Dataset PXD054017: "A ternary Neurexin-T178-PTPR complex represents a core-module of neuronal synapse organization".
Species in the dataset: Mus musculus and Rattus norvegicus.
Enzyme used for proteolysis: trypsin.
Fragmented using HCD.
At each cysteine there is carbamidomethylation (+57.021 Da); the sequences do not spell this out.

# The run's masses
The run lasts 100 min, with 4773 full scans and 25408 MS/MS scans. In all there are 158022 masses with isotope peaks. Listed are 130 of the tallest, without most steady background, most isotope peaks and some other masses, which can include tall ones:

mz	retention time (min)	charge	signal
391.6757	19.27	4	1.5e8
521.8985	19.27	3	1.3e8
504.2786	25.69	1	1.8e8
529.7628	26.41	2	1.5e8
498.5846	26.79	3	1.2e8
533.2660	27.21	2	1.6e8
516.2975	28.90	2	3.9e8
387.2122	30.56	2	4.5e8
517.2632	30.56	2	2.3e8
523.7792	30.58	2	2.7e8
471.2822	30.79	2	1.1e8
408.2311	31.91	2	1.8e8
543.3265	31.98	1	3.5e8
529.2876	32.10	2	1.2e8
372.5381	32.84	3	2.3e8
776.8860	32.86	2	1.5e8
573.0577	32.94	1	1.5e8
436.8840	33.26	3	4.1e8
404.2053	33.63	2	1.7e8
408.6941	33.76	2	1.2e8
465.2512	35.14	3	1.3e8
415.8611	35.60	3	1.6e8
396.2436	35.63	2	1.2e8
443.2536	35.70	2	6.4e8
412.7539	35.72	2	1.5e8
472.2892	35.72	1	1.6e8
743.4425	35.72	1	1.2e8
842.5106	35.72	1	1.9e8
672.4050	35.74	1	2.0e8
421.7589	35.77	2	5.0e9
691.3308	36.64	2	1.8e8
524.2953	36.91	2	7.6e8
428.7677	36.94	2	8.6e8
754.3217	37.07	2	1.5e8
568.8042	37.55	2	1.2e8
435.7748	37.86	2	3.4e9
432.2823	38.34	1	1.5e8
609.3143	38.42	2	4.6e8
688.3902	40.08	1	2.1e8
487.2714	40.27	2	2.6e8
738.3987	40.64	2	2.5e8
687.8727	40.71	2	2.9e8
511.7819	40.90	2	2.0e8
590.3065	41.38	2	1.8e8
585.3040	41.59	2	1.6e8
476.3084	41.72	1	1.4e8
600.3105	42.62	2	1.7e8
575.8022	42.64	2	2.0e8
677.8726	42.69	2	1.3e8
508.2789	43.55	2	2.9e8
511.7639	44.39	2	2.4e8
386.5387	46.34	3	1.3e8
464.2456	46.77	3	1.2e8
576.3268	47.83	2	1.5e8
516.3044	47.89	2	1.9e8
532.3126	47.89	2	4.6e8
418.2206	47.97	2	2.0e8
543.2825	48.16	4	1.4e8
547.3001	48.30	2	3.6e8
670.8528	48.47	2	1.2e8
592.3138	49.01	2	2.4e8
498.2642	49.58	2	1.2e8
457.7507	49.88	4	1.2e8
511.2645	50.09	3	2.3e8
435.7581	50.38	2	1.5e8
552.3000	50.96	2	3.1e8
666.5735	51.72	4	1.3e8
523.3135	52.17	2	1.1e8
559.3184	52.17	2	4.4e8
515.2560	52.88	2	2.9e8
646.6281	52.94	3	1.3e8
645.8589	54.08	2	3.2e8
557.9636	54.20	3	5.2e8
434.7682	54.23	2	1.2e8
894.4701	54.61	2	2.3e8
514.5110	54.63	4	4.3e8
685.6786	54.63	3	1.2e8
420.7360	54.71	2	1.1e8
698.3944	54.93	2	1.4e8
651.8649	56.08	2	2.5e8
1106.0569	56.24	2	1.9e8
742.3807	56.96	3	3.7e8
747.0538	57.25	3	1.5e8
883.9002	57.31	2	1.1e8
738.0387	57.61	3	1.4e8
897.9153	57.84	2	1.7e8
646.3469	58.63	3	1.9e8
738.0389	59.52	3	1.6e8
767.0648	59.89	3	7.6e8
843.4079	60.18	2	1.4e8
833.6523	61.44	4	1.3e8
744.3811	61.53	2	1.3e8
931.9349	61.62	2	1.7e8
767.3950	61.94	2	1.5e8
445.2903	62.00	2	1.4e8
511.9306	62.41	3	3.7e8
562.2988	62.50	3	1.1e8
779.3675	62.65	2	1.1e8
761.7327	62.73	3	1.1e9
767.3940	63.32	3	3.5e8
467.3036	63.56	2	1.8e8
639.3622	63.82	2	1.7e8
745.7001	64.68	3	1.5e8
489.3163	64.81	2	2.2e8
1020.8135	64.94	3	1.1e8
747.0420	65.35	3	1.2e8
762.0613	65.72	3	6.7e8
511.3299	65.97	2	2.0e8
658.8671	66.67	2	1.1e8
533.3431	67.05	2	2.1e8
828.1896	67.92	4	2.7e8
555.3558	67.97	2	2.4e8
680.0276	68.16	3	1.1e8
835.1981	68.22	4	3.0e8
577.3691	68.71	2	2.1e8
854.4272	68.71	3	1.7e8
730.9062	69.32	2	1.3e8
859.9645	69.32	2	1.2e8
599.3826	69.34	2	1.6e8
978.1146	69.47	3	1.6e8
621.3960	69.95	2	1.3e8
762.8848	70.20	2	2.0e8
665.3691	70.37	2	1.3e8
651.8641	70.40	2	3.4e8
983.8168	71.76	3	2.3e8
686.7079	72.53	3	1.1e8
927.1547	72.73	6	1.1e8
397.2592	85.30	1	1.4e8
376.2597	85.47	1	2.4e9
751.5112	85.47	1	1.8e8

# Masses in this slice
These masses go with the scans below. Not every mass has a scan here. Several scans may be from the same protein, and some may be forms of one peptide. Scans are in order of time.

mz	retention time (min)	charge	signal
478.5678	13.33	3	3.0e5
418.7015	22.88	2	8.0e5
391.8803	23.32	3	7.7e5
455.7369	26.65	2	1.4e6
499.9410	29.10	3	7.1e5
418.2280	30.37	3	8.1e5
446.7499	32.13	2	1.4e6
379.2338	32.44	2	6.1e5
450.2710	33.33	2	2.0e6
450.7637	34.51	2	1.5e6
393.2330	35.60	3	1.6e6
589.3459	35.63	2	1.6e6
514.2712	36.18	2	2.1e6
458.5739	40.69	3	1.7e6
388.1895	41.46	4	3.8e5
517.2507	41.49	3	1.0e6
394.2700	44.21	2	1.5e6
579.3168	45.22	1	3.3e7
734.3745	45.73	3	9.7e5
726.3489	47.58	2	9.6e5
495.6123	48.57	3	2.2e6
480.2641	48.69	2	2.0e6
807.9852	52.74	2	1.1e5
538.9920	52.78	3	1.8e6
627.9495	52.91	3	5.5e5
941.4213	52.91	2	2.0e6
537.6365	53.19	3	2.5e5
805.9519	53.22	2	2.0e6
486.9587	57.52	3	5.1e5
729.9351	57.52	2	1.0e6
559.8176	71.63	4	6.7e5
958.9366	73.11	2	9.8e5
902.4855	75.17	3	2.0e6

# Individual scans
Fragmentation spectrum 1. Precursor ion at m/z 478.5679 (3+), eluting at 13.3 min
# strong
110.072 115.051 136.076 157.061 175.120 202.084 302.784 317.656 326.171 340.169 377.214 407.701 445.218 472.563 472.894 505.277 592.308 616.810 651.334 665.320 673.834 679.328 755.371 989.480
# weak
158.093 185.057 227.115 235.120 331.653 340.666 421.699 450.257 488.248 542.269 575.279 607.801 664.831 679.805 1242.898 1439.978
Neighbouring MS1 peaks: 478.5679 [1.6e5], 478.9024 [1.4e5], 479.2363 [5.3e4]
Assignments: 175.120 [y1 +R], 377.214 [y3 +TT], 505.277 [y4 +Q], 592.308 [y5 +S], 755.371 [y6 +Y], 989.480 [y8 +PH], 616.810 [y10 2+ +SR], 673.834 [y11 2+ +N], 202.084 [b2 +SN], 445.218 [b4 +SR], 542.269 [b5 +P], 679.328 [b6 +H], 340.169 [b6 2+], 421.699 [b7 2+ +Y], 158.093 [y1-NH3], 488.248 [y4-NH3], 575.279 [y5-NH3], 607.801 [y10-H2O 2+], 664.831 [y11-H2O 2+], 665.320 [y11-NH3 2+], 185.057 [b2-NH3], 331.653 [b6-NH3 2+], 651.334 [a6], 472.563 [p-H2O 3+], 472.894 [p-NH3 3+], 235.120 [PH internal], 110.072 [Imm-H], 136.076 [Imm-Y]
Sequence: SNSRPHYSQTTR
Assignment confidence: 0.99
Runners-up: -

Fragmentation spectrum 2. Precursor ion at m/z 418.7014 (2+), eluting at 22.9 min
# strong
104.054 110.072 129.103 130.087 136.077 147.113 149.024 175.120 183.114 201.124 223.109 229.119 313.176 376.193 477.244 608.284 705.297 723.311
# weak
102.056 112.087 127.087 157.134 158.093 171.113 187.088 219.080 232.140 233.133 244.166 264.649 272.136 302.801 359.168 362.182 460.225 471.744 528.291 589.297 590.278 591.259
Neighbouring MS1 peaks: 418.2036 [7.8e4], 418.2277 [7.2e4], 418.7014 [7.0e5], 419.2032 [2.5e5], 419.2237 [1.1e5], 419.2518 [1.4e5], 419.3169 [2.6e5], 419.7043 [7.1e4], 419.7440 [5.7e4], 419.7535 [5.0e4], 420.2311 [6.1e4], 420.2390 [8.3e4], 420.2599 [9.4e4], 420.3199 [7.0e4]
Assignments: 175.120 [y1 +R], 376.193 [y3 +SN], 477.244 [y4 +T], 608.284 [y5 +M], 723.311 [y6 +D], 229.119 [b2 +LD], 158.093 [y1-NH3], 272.136 [y2-NH3], 359.168 [y3-NH3], 590.278 [y5-H2O], 591.259 [y5-NH3], 705.297 [y6-H2O], 201.124 [a2], 104.054 [Imm-M], 112.087 [Imm-R-NH3]
Sequence: LDMTSNR
Assignment confidence: 0.99
Runners-up: -

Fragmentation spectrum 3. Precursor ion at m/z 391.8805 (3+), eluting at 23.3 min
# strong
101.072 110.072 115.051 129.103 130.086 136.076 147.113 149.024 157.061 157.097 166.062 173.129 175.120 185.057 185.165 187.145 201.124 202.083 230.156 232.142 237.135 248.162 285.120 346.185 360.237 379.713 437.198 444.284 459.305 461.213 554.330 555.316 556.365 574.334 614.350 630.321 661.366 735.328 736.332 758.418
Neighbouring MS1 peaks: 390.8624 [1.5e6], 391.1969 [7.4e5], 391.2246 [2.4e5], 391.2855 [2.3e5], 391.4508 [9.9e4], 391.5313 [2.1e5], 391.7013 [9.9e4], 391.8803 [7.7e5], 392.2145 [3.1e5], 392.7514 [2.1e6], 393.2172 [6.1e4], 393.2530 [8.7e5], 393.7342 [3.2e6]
Assignments: 147.113 [y1 +K], 360.237 [y3 +GR], 459.305 [y4 +V], 230.156 [y4 2+], 574.334 [y5 +D], 661.366 [y6 +S], 758.418 [y7 +P], 379.713 [y7 2+], 202.083 [b2 +SN], 129.103 [y1-H2O], 130.086 [y1-NH3], 185.057 [b2-NH3], 285.120 [b3-H2O]
Sequence: SNTLPSDVGRK
Assignment confidence: 0.99
Runners-up: -

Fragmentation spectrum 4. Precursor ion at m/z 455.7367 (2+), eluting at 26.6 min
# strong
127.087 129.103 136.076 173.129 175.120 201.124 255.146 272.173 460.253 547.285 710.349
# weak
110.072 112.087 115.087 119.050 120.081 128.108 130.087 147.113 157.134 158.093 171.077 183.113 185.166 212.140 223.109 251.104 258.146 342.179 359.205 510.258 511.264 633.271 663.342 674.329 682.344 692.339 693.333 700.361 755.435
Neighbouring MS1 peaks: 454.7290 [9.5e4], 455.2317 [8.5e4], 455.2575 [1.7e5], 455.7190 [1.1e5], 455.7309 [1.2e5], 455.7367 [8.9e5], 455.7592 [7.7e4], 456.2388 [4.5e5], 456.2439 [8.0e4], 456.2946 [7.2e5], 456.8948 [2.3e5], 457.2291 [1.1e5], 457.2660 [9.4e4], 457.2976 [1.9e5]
Assignments: 175.120 [y1 +R], 272.173 [y2 +P], 359.205 [y3 +S], 460.253 [y4 +T], 547.285 [y5 +S], 710.349 [y6 +Y], 201.124 [b2 +SL], 158.093 [y1-NH3], 255.146 [y2-NH3], 342.179 [y3-NH3], 692.339 [y6-H2O], 183.113 [b2-H2O], 173.129 [a2], 223.109 [YS-CO internal], 251.104 [YS internal], 112.087 [Imm-R-NH3], 136.076 [Imm-Y]
Sequence: SLYSTSPR
Assignment confidence: 0.99
Runners-up: -

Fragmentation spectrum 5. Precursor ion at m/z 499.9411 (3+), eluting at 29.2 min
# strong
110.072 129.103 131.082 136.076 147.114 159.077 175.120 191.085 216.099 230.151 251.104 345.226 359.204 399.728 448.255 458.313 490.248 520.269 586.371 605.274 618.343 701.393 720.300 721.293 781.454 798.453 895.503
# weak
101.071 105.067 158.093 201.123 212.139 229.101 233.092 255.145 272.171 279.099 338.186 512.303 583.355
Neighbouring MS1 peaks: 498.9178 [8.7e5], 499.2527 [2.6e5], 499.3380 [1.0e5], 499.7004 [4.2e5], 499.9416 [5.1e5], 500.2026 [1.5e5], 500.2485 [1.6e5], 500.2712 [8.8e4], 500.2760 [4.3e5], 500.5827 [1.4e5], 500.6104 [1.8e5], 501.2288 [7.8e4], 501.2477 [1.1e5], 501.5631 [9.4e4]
Assignments: 175.120 [y1 +R], 345.226 [y3 +AV], 458.313 [y4 +L], 586.371 [y6 +GA], 701.393 [y7 +D], 798.453 [y8 +P], 399.728 [y8 2+], 895.503 [y9 +P], 448.255 [y9 2+], 512.303 [y10 2+ +K], 159.077 [b2 +SA], 158.093 [y1-NH3], 618.343 [y12-NH3 2+], 131.082 [a2], 212.139 [TK-H2O internal], 216.099 [SQ internal], 230.151 [TK internal], 101.071 [Imm-Q]
Sequence: SASQTKPPDGALAVR
Assignment confidence: 0.99
Runners-up: -

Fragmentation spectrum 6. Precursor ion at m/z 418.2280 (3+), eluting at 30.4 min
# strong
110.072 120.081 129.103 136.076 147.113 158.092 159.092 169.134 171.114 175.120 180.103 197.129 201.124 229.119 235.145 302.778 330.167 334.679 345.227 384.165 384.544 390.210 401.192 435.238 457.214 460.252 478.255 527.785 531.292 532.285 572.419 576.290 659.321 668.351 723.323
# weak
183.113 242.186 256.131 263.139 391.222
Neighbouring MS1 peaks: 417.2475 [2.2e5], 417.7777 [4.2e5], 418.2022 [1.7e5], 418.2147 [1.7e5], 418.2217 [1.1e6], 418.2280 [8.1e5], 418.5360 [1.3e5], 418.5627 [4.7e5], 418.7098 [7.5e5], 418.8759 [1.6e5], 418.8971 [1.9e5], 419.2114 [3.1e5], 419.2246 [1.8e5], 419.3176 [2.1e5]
Assignments: 175.120 [y1 +R], 345.227 [y3 +AV], 460.252 [y4 +D], 531.292 [y5 +A], 668.351 [y6 +H], 334.679 [y6 2+], 391.222 [y7 2+ +L], 478.255 [y9 2+ +SS], 527.785 [y10 2+ +V], 384.544 [y11 3+ +P], 158.092 [y1-NH3], 171.114 [a2], 169.134 [PV-CO internal], 183.113 [SL-H2O internal], 197.129 [PV internal], 201.124 [SL internal], 110.072 [Imm-H]
Sequence: TPVSSLHADAVR
Assignment confidence: 0.99
Runners-up: -

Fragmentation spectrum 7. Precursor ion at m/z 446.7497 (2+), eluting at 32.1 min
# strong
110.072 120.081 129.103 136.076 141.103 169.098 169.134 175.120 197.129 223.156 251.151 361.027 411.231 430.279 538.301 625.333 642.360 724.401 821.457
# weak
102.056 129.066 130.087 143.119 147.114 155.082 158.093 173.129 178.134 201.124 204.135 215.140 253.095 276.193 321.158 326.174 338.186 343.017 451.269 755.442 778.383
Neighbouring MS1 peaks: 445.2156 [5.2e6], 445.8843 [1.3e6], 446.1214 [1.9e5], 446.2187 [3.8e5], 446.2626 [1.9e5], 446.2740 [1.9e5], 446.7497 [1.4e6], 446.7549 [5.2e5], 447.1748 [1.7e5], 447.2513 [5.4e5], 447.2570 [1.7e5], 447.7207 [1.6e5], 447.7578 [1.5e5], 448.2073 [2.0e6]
Assignments: 175.120 [y1 +R], 338.186 [y2 +Y], 451.269 [y3 +L], 538.301 [y4 +S], 625.333 [y5 +S], 724.401 [y6 +V], 821.457 [y7 +P], 411.231 [y7 2+], 169.098 [b2 +AP], 158.093 [y1-NH3], 321.158 [y2-NH3], 141.103 [a2], 169.134 [PV-CO internal], 173.129 [SL-CO internal], 197.129 [PV internal], 201.124 [SL internal], 136.076 [Imm-Y]
Sequence: APVSSLYR
Assignment confidence: 0.99
Runners-up: -

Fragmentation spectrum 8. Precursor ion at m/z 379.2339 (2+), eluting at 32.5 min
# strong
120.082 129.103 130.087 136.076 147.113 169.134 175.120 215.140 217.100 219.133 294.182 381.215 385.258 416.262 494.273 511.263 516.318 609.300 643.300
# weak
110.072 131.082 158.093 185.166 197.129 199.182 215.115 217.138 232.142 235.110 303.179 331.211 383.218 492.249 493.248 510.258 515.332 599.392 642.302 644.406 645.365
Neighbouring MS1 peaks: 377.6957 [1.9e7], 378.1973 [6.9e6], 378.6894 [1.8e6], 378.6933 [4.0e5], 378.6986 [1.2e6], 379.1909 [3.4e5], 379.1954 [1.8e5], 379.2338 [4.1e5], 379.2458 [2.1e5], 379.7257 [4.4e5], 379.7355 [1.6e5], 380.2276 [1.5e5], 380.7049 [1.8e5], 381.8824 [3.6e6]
Assignments: none
Sequence: no peptide assigned

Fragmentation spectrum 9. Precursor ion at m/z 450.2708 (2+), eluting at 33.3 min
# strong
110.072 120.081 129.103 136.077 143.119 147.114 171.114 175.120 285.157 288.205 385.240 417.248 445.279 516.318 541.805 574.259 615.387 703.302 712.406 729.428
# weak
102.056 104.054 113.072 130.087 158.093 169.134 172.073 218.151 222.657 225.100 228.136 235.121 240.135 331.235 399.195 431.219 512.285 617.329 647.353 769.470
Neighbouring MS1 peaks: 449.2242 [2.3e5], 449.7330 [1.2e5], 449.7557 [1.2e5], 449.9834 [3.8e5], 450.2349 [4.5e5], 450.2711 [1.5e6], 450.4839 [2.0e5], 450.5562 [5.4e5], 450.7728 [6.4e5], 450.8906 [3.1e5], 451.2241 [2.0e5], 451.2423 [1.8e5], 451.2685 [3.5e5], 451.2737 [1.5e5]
Assignments: 147.114 [y1 +K], 218.151 [y2 +A], 331.235 [y3 +L], 445.279 [y4 +N], 615.387 [y6 +GI], 729.428 [y7 +N], 171.114 [b2 +AV], 285.157 [b3 +N], 129.103 [y1-H2O], 130.087 [y1-NH3], 712.406 [y7-NH3], 143.119 [a2], 172.073 [NG internal], 228.136 [IN internal]
Sequence: AVNGINLAK
Assignment confidence: 0.99
Runners-up: -

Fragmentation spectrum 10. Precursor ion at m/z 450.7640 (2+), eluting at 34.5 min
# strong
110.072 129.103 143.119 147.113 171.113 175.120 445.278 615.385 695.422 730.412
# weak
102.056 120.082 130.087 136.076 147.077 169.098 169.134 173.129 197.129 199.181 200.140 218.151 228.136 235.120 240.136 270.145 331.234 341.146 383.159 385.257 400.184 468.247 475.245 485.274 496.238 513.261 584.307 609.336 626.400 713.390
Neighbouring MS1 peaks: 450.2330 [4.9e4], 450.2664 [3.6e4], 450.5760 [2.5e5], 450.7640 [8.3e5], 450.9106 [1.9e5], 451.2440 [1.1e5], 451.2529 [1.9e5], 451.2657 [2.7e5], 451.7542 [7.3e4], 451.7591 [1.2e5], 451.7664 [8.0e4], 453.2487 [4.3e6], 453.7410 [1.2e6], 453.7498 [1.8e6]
Relative to scan 9, the neutral mass is about 0.99 Da heavier. The peaks in common include scan 9's b2, y1, y2, y3, y4 and y6. Moved by the same mass: scan 9's y7 to 730.412.
Assignments: 147.113 [y1 +K], 218.151 [y2 +A], 331.234 [y3 +L], 445.278 [y4 +N], 615.385 [y6 +GI], 730.412 [y7 +N(deam)], 171.113 [b2 +AV], 129.103 [y1-H2O], 130.087 [y1-NH3], 200.140 [y2-H2O], 713.390 [y7-NH3], 143.119 [a2], 228.136 [IN internal], 400.184 [N(deam)GIN internal]
Sequence: AVN(deam)GINLAK
Assignment confidence: 0.99
Runners-up: -

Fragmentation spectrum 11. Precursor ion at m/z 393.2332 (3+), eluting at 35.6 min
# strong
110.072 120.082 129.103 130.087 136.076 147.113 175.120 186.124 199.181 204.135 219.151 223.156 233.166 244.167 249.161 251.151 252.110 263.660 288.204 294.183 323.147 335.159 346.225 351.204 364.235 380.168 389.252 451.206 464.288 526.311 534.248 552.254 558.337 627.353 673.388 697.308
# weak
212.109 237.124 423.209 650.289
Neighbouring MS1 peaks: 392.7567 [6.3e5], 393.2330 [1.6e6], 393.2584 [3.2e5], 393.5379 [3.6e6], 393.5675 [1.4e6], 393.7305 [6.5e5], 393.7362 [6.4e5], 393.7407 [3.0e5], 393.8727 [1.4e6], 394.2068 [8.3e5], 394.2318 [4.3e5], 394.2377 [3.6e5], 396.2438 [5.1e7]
Assignments: 175.120 [y1 +R], 288.204 [y2 +I], 251.151 [b2 +HL], 364.235 [b3 +I], 346.225 [b3-H2O], 223.156 [a2], 110.072 [Imm-H]
Sequence: HLILGNNQIR
Assignment confidence: 0.90
Runners-up: -
Likely interfering peptide: GGHAGATYIFGK, charge 3, m/z 393.54; its peaks: 147.113 [y1], 204.135 [y2], 252.110 [b3], 323.147 [b4], 351.204 [y3], 380.168 [b5], 451.206 [b6], 464.288 [y4], 552.254 [b7], 627.353 [y5]

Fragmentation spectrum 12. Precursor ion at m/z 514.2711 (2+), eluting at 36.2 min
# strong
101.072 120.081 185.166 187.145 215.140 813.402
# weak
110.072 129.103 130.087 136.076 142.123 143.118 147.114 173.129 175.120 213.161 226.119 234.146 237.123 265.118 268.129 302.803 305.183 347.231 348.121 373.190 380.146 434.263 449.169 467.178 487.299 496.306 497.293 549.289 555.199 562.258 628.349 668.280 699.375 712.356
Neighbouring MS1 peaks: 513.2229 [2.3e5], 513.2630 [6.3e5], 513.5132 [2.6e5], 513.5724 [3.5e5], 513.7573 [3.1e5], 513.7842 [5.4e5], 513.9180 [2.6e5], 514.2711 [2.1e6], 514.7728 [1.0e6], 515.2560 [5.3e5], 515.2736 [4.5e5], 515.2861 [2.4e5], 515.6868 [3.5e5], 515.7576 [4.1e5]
Assignments: 147.114 [y1 +K], 234.146 [y2 +S], 347.231 [y3 +L], 434.263 [y4 +S], 549.289 [y5 +D], 712.356 [y6 +Y], 813.402 [y7 +T], 215.140 [b2 +TI], 129.103 [y1-H2O], 130.087 [y1-NH3], 187.145 [a2], 237.123 [TY-CO internal], 265.118 [TY internal], 380.146 [TYD internal], 467.178 [TYDS internal], 136.076 [Imm-Y]
Sequence: TITYDSLSK
Assignment confidence: 0.99
Runners-up: -

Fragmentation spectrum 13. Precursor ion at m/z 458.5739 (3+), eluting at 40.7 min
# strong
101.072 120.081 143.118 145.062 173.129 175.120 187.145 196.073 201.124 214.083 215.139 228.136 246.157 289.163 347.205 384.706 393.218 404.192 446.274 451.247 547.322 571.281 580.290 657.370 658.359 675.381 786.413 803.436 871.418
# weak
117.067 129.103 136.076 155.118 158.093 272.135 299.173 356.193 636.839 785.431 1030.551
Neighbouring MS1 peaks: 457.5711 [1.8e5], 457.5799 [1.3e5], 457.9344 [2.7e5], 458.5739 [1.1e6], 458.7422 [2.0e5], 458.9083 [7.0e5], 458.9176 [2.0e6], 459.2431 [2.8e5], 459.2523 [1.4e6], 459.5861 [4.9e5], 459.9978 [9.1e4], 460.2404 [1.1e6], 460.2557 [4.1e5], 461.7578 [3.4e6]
Assignments: 175.120 [y1 +R], 289.163 [y2 +N], 404.192 [y3 +D], 451.247 [y7 2+], 580.290 [y9 2+ +EE], 636.839 [y10 2+ +I], 215.139 [b2 +TI], 158.093 [y1-NH3], 272.135 [y2-NH3], 571.281 [y9-H2O 2+], 187.145 [a2]
Sequence: TIEELRLDDNR
Assignment confidence: 0.50
Runners-up: TLEELRLDDNR - 0.50
These differ only by I and L, which have the same mass.
Likely interfering peptide: GSSLGGLQQTVTAR, charge 3, m/z 458.92; its peaks: 145.062 [b2], 246.157 [y2], 347.205 [y3], 446.274 [y4], 547.322 [y5], 675.381 [y6], 803.436 [y7]

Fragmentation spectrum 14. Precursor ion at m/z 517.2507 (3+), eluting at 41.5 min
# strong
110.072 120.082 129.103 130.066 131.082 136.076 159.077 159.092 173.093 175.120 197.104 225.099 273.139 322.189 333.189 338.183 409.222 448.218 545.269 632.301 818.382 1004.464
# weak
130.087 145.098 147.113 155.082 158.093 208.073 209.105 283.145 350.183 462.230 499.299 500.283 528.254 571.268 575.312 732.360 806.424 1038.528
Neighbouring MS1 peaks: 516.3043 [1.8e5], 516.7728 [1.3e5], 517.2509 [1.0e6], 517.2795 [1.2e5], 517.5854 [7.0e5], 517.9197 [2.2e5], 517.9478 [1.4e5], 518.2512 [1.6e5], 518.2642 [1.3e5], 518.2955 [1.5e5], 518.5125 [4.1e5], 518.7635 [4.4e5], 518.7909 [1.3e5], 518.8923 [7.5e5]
Assignments: 175.120 [y1 +R], 333.189 [y3 +GT], 448.218 [y4 +D], 545.269 [y5 +P], 273.139 [y5 2+], 632.301 [y6 +S], 818.382 [y7 +W], 1004.464 [y8 +W], 571.268 [y9 2+ +H], 225.099 [b2 +SH], 338.183 [b3 +I], 409.222 [b4 +A], 732.360 [b6 +HW], 158.093 [y1-NH3], 197.104 [a2], 131.082 [GT-CO internal], 159.077 [GT internal], 209.105 [AH internal], 322.189 [HIA internal], 110.072 [Imm-H], 159.092 [Imm-W]
Sequence: SHIAHWWSPDGTR
Assignment confidence: 0.99
Runners-up: -

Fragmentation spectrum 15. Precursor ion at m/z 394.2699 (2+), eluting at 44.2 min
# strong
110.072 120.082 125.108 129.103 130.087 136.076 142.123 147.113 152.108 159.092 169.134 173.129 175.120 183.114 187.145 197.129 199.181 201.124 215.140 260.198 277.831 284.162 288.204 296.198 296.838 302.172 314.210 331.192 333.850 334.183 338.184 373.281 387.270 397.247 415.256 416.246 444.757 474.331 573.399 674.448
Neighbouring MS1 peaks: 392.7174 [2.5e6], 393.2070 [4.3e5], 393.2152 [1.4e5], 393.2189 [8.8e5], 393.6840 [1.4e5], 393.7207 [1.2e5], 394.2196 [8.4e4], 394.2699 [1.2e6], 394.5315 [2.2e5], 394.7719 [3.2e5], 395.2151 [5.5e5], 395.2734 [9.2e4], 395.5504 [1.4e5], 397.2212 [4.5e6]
Assignments: 147.113 [y1 +K], 260.198 [y2 +I], 373.281 [y3 +I], 474.331 [y4 +T], 573.399 [y5 +V], 674.448 [y6 +T], 215.140 [b2 +LT], 314.210 [b3 +V], 415.256 [b4 +T], 129.103 [y1-H2O], 130.087 [y1-NH3], 197.129 [b2-H2O], 296.198 [b3-H2O], 397.247 [b4-H2O], 187.145 [a2], 173.129 [TV-CO internal], 183.114 [TV-H2O internal], 201.124 [TV internal], 284.162 [TVT-H2O internal], 302.172 [TVT internal]
Sequence: LTVTIIK
Assignment confidence: 0.98
Runners-up: -

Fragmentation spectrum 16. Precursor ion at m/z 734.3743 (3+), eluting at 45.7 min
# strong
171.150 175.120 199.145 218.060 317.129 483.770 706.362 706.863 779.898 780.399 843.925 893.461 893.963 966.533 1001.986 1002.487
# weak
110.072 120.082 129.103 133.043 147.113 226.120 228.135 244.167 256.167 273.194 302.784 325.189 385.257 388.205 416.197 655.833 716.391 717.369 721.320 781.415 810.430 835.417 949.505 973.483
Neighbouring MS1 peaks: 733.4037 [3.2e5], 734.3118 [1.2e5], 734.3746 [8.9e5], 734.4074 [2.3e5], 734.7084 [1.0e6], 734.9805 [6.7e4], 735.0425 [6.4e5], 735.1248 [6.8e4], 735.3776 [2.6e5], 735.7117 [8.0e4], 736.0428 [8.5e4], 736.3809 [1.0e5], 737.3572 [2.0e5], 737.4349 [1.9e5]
Assignments: 175.120 [y1 +R], 385.257 [y3 +PL], 966.533 [y8], 483.770 [y8 2+], 655.833 [y12 2+], 706.362 [y13 2+ +T], 779.898 [y14 2+ +F], 843.925 [y15 2+ +Q], 893.461 [y16 2+ +V], 973.483 [y17 2+ +C], 1001.986 [y18 2+ +G], 199.145 [b2 +VV], 256.167 [b3 +G], 416.197 [b4 +C], 781.415 [y6-NH3], 949.505 [y8-NH3], 835.417 [y15-NH3 2+], 171.150 [a2], 388.205 [a4], 218.060 [GC internal], 228.135 [VQ internal], 317.129 [VGC internal], 120.082 [Imm-F], 133.043 [Imm-C(cam)], 706.863 [y13 2+ isotope], 780.399 [y14 2+ isotope], 893.963 [y16 2+ isotope], 1002.487 [y18 2+ isotope]
Sequence: VVGCVQFTTAGDPAPCRPLR
Assignment confidence: 0.99
Runners-up: -

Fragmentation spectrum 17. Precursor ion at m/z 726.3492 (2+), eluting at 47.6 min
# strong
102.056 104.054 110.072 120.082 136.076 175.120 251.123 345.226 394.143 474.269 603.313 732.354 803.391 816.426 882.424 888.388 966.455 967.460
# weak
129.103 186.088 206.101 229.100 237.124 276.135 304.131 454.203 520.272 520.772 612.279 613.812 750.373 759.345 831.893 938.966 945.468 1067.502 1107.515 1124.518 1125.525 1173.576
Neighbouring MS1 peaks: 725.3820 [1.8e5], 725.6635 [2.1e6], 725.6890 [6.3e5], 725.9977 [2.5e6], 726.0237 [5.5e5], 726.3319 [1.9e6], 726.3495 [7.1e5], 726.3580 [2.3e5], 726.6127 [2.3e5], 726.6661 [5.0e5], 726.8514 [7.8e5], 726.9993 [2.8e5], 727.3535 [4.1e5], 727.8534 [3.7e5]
Assignments: 816.426 [y7], 945.468 [y8 +E], 1173.576 [y10 +DL], 394.143 [b3 +MFD], 129.103 [y1-H2O], 520.772 [y9-H2O 2+], 251.123 [a2], 102.056 [Imm-E], 104.054 [Imm-M], 120.082 [Imm-F]
Sequence: MFDLEANEQVQK
Assignment confidence: 0.90
Runners-up: -
Likely interfering peptide: TTHNSAFEYGTYAEEEGLR, charge 3, m/z 725.66; its peaks: 175.120 [y1], 345.226 [y3], 454.203 [b4], 474.269 [y4], 603.313 [y5], 732.354 [y6], 759.345 [b7], 803.391 [y7], 888.388 [b8], 966.455 [y8], 1067.502 [y9], 1124.518 [y10]

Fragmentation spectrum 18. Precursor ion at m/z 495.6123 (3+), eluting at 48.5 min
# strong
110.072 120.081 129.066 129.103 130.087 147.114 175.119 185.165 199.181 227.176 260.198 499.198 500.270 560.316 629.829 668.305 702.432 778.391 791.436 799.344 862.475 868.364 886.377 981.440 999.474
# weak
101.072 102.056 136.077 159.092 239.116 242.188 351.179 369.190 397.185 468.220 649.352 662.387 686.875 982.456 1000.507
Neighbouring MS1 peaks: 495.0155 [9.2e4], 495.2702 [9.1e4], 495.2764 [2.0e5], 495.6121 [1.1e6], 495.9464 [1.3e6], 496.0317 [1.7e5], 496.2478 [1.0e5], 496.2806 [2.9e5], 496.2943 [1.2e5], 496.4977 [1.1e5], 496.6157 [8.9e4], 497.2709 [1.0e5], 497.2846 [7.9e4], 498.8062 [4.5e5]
Assignments: 147.114 [y1 +K], 260.198 [y2 +L], 662.387 [y6], 791.436 [y7 +E], 862.475 [y8 +A], 500.270 [y9 2+ +H], 629.829 [y12 2+ +GTT], 227.176 [b2 +LL], 129.103 [y1-H2O], 130.087 [y1-NH3], 242.188 [y2-H2O], 199.181 [a2], 239.116 [TH internal], 397.185 [GTTH internal], 102.056 [Imm-E], 110.072 [Imm-H]
Sequence: LLGTTHAEAMSILK
Assignment confidence: 0.99
Runners-up: -

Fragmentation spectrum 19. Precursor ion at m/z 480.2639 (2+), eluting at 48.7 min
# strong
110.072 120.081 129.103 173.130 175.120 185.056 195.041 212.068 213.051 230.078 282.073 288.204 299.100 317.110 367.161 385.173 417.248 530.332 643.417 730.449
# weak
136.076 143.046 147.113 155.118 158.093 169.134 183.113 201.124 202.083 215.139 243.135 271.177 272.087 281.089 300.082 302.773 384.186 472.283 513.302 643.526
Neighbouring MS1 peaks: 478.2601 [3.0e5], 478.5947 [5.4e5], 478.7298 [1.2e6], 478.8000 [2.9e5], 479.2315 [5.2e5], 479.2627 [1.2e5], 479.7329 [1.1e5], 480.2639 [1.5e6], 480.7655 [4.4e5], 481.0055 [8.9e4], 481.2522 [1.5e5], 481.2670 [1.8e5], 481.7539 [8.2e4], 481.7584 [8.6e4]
Assignments: 175.120 [y1 +R], 288.204 [y2 +I], 417.248 [y3 +E], 530.332 [y4 +L], 643.417 [y5 +I], 730.449 [y6 +S], 230.078 [b2 +DN], 317.110 [b3 +S], 158.093 [y1-NH3], 271.177 [y2-NH3], 513.302 [y4-NH3], 212.068 [b2-H2O], 213.051 [b2-NH3], 299.100 [b3-H2O], 300.082 [b3-NH3], 202.083 [a2], 173.130 [SI-CO internal], 183.113 [SI-H2O internal], 201.124 [SI internal], 215.139 [LE-CO internal], 243.135 [LE internal]
Sequence: DNSILEIR
Assignment confidence: 0.99
Runners-up: -

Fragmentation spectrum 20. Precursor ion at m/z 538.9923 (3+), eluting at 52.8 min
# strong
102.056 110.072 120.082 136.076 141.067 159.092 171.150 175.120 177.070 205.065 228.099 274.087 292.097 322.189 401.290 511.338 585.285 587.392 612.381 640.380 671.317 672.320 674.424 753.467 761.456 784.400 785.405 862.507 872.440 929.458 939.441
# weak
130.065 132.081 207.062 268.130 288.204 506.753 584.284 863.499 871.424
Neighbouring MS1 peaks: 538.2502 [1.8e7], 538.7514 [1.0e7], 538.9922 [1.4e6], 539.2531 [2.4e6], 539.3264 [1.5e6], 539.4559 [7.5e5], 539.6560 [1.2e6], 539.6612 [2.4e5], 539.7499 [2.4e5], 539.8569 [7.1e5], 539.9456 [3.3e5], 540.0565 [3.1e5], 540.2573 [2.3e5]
Assignments: 175.120 [y1 +R], 288.204 [y2 +I], 401.290 [y3 +L], 587.392 [y5 +SV], 674.424 [y6 +S], 761.456 [y7 +S], 862.507 [y8 +T], 511.338 [b5], 640.380 [b6 +E], 753.467 [b7 +L], 102.056 [Imm-E]
Sequence: RLVAAELTSSSVLIR
Assignment confidence: 0.99
Runners-up: -
Likely interfering peptide: M(ox)GSISFDFR, charge 2, m/z 538.25; its peaks: 205.065 [b2], 292.097 [b3], 322.189 [y2], 584.284 [y4], 671.317 [y5], 784.400 [y6]

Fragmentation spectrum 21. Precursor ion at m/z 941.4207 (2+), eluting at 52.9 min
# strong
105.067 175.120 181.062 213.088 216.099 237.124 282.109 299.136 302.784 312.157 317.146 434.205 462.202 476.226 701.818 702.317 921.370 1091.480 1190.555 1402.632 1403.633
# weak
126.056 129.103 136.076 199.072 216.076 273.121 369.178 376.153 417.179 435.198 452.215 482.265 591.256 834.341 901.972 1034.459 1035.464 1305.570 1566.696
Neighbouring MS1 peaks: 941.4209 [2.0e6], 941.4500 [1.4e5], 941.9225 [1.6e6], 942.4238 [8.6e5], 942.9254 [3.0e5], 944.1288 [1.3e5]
Assignments: 175.120 [y1 +R], 476.226 [y3 +WD], 591.256 [y4 +D], 834.341 [y6 +NE], 921.370 [y7 +S], 1034.459 [y8 +L], 1091.480 [y9 +G], 1190.555 [y10 +V], 1305.570 [y11 +D], 1402.632 [y12 +P], 701.818 [y12 2+], 216.099 [b2 +SQ], 317.146 [b3 +T], 273.121 [y2-NH3], 199.072 [b2-NH3], 299.136 [b3-H2O], 462.202 [b4-H2O], 213.088 [PD internal], 312.157 [PDV internal], 369.178 [PDVG internal], 376.153 [YPD internal], 482.265 [PDVGL internal], 136.076 [Imm-Y], 702.317 [y12 2+ isotope], 1035.464 [y8 isotope], 1403.633 [y12 isotope]
Sequence: SQTYPDVGLSNEDWDR
Assignment confidence: 0.99
Runners-up: -

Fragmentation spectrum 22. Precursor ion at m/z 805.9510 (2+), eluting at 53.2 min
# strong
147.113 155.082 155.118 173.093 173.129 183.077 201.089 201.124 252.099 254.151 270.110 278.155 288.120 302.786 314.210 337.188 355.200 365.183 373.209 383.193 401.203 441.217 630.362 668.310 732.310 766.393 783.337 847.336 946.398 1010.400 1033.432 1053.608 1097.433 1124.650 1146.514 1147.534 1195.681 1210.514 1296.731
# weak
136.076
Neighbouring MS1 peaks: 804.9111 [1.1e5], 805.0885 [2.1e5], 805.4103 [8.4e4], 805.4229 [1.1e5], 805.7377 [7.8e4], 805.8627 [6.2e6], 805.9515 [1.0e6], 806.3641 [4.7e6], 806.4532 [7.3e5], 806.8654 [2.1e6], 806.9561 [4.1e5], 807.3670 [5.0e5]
Assignments: 630.362 [y6], 1053.608 [y10], 1124.650 [y11 +A], 1195.681 [y12 +A], 1296.731 [y13 +T]
Sequence: NSLTAAPVNLPGTSLR
Assignment confidence: 0.90
Runners-up: -

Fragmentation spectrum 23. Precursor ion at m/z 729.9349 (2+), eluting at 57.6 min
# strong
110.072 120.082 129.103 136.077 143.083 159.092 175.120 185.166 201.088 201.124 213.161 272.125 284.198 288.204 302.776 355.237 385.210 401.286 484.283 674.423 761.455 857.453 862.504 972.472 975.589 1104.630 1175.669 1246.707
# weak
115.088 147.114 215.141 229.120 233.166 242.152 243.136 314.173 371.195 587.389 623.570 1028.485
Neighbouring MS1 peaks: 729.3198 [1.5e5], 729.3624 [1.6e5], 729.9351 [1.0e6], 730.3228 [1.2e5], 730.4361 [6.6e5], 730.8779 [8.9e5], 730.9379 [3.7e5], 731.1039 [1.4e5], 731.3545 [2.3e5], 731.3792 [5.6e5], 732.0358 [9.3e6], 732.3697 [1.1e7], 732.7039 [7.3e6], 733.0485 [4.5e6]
Compared with scan 20, this peptide measures about 156.10 Da lighter. Shared peaks include that scan's y1, y2, y3, y5, y6, y7 and y8. Moved by the same mass: that scan's b5 to 355.237 (b4 here), b6 to 484.283 (b5 here).
Assignments: 175.120 [y1 +R], 288.204 [y2 +I], 401.286 [y3 +L], 587.389 [y5 +SV], 674.423 [y6 +S], 761.455 [y7 +S], 862.504 [y8 +T], 975.589 [y9 +L], 1104.630 [y10 +E], 1175.669 [y11 +A], 1246.707 [y12 +A], 213.161 [b2 +LV], 284.198 [b3 +A], 355.237 [b4 +A], 484.283 [b5 +E], 185.166 [a2], 115.088 [AA-CO internal], 143.083 [AA internal], 201.088 [AE internal], 215.141 [LT internal], 242.152 [VAA internal], 243.136 [EL internal], 272.125 [AAE internal], 314.173 [AEL internal], 371.195 [VAAE internal], 385.210 [AAEL internal]
Sequence: LVAAELTSSSVLIR
Assignment confidence: 0.99
Runners-up: -

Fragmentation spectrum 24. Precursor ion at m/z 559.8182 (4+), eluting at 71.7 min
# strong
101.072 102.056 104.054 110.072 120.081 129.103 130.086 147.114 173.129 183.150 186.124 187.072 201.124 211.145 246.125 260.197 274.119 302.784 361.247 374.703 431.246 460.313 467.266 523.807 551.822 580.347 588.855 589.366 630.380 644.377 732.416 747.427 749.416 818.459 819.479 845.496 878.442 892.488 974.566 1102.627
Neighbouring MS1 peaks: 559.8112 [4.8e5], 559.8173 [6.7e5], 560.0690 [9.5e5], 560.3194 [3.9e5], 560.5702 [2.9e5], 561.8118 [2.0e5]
Assignments: 147.114 [y1 +K], 260.197 [y2 +L], 361.247 [y3 +T], 460.313 [y4 +V], 747.427 [y7 +GET], 818.459 [y8 +A], 186.124 [b2 +GK], 467.266 [b9 2+], 523.807 [b10 2+ +L], 580.347 [b11 2+ +L], 644.377 [b12 2+ +Q], 129.103 [y1-H2O], 130.086 [y1-NH3], 173.129 [LS-CO internal], 183.150 [PL-CO internal], 187.072 [GE internal], 201.124 [LS internal], 211.145 [PL internal], 101.072 [Imm-Q], 102.056 [Imm-E], 104.054 [Imm-M], 110.072 [Imm-H]
Sequence: GKPLSEAIHLLQMAGETVTLK
Assignment confidence: 0.99
Runners-up: -

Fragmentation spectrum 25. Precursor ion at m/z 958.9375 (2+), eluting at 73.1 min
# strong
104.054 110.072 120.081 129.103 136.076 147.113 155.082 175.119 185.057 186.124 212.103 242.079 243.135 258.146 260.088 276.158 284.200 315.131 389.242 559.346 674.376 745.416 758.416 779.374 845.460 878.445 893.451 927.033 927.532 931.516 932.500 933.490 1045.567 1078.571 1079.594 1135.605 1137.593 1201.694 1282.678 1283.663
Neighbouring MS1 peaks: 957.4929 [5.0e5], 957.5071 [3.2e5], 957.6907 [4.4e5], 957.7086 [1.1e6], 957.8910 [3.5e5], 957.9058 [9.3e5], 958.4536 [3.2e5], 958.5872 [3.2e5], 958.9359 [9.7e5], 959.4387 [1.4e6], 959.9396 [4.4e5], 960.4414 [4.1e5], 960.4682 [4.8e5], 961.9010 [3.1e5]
Assignments: 147.113 [y1 +K], 276.158 [y2 +E], 389.242 [y3 +L], 559.346 [y5 +GL], 674.376 [y6 +D], 745.416 [y7 +A], 931.516 [y9 +SV], 1078.571 [y10 +F], 1135.605 [y11 +G], 1282.678 [y12 +F], 260.088 [b3 +DSG], 129.103 [y1-H2O], 258.146 [y2-H2O], 185.057 [b2-H2O], 242.079 [b3-H2O], 243.135 [LE internal], 284.200 [GLL internal], 104.054 [Imm-M], 120.081 [Imm-F]
Sequence: DSGMEDFGFSVADGLLEK
Assignment confidence: 0.99
Runners-up: -

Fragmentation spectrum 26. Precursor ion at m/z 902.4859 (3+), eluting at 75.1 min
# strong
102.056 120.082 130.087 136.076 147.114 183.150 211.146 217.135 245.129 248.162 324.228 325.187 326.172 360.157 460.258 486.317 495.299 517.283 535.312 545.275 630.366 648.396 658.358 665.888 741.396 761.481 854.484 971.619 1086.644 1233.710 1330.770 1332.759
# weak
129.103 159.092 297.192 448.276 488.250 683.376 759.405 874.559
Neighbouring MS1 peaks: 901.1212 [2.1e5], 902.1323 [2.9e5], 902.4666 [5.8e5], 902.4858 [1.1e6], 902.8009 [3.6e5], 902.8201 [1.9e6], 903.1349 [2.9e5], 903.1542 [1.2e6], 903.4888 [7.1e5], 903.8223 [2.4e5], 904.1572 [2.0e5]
Assignments: 147.114 [y1 +K], 248.162 [y2 +T], 448.276 [y4 +SL], 535.312 [y5 +S], 648.396 [y6 +I], 761.481 [y7 +I], 874.559 [y8 +I], 971.619 [y9 +P], 486.317 [y9 2+], 1086.644 [y10 +D], 1233.710 [y11 +F], 1330.770 [y12 +P], 665.888 [y12 2+], 488.250 [b5], 545.275 [b6 +G], 658.358 [b7 +I], 759.405 [b8 +T], 129.103 [y1-H2O], 130.087 [y1-NH3], 741.396 [b8-H2O], 854.484 [b9-H2O], 460.258 [a5], 517.283 [a6], 630.366 [a7], 183.150 [PL-CO internal], 211.146 [PL internal], 217.135 [PF-CO internal], 245.129 [PF internal], 324.228 [PII internal], 325.187 [GGPL internal], 326.172 [DPI internal], 360.157 [PFD internal], 683.376 [PFDPII internal], 102.056 [Imm-E], 120.082 [Imm-F], 136.076 [Imm-Y]
Sequence: YGGPLGITISGTEEPFDPIIISSLTK
Assignment confidence: 0.99
Runners-up: -

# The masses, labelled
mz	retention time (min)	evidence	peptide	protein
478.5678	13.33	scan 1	SNSRPHYSQTTR	Grip1
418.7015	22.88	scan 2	LDMTSNR	Lrfn1 (or a close relative)
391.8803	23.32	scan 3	SNTLPSDVGRK	Grip1
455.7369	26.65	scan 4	SLYSTSPR	Grip1
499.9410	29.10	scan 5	SASQTKPPDGALAVR	Grip1
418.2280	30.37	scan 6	TPVSSLHADAVR	Pcdhgc3
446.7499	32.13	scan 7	APVSSLYR	Pcdhgc3
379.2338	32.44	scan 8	unknown	-
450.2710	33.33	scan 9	AVNGINLAK	Grip1
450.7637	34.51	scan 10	AVN(deam)GINLAK	Grip1
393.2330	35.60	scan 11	HLILGNNQIR	Lrfn1
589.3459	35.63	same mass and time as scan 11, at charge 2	HLILGNNQIR	Lrfn1
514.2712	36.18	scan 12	TITYDSLSK	Flrt3
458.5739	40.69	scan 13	TIEELRLDDNR (I or L uncertain)	Flrt3 (or a close relative)
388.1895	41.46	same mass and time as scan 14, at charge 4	SHIAHWWSPDGTR	Dpp6
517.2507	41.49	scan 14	SHIAHWWSPDGTR	Dpp6
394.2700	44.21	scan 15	LTVTIIK	Syt3
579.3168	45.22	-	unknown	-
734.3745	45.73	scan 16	VVGCVQFTTAGDPAPCRPLR	Lrfn1
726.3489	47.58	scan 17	MFDLEANEQVQK	Dpp6
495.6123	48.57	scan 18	LLGTTHAEAMSILK	Grip1
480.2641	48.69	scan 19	DNSILEIR	Flrt3 (or a close relative)
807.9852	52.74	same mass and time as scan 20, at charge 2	RLVAAELTSSSVLIR	Lrfn1
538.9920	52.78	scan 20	RLVAAELTSSSVLIR	Lrfn1
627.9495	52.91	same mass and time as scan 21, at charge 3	SQTYPDVGLSNEDWDR	Grip1
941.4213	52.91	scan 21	SQTYPDVGLSNEDWDR	Grip1
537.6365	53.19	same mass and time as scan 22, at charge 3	NSLTAAPVNLPGTSLR	Flrt3
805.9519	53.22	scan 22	NSLTAAPVNLPGTSLR	Flrt3
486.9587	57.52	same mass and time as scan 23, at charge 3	LVAAELTSSSVLIR	Lrfn1
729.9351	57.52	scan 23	LVAAELTSSSVLIR	Lrfn1
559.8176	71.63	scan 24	GKPLSEAIHLLQMAGETVTLK	Grip1
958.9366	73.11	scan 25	DSGMEDFGFSVADGLLEK	Grip1
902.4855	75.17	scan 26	YGGPLGITISGTEEPFDPIIISSLTK	Grip1

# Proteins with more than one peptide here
- Scans 1, 3, 4, 5, 9, 10, 18, 21, 24, 25 and 26: 10 peptides of Glutamate receptor-interacting protein 1 (Grip1, P97879, Rattus norvegicus). These scans cover residues 26-40, 103-111, 211-224, 427-434, 678-703, 729-749, 853-868, 942-964 and 994-1011 of its 1112 residues.
- Scans 2, 11, 16, 20 and 23: 5 peptides of Leucine-rich repeat and fibronectin type III domain-containing protein 1 (Lrfn1, P0C7J6, Rattus norvegicus). These scans cover residues 141-150, 215-221, 427-441 and 509-528 of its 766 residues. 1 of the peptides could also come from a close relative.
- Scans 6 and 7: 2 peptides of Protocadherin gamma-C3 (Pcdhgc3, I6LBX8, Rattus norvegicus). These scans cover residues 729-748 of its 934 residues.
- Scans 12, 13, 19 and 22: 4 peptides of Leucine-rich repeat transmembrane protein FLRT3 (Flrt3, Q8BGT1, Mus musculus). These scans cover residues 118-126, 176-186, 235-250 and 583-590 of its 649 residues. 2 of the peptides could also come from a close relative.
- Scans 14 and 17: 2 peptides of A-type potassium channel modulatory protein DPP6 (Dpp6, P46101, Rattus norvegicus). These scans cover residues 294-306 and 567-578 of its 859 residues.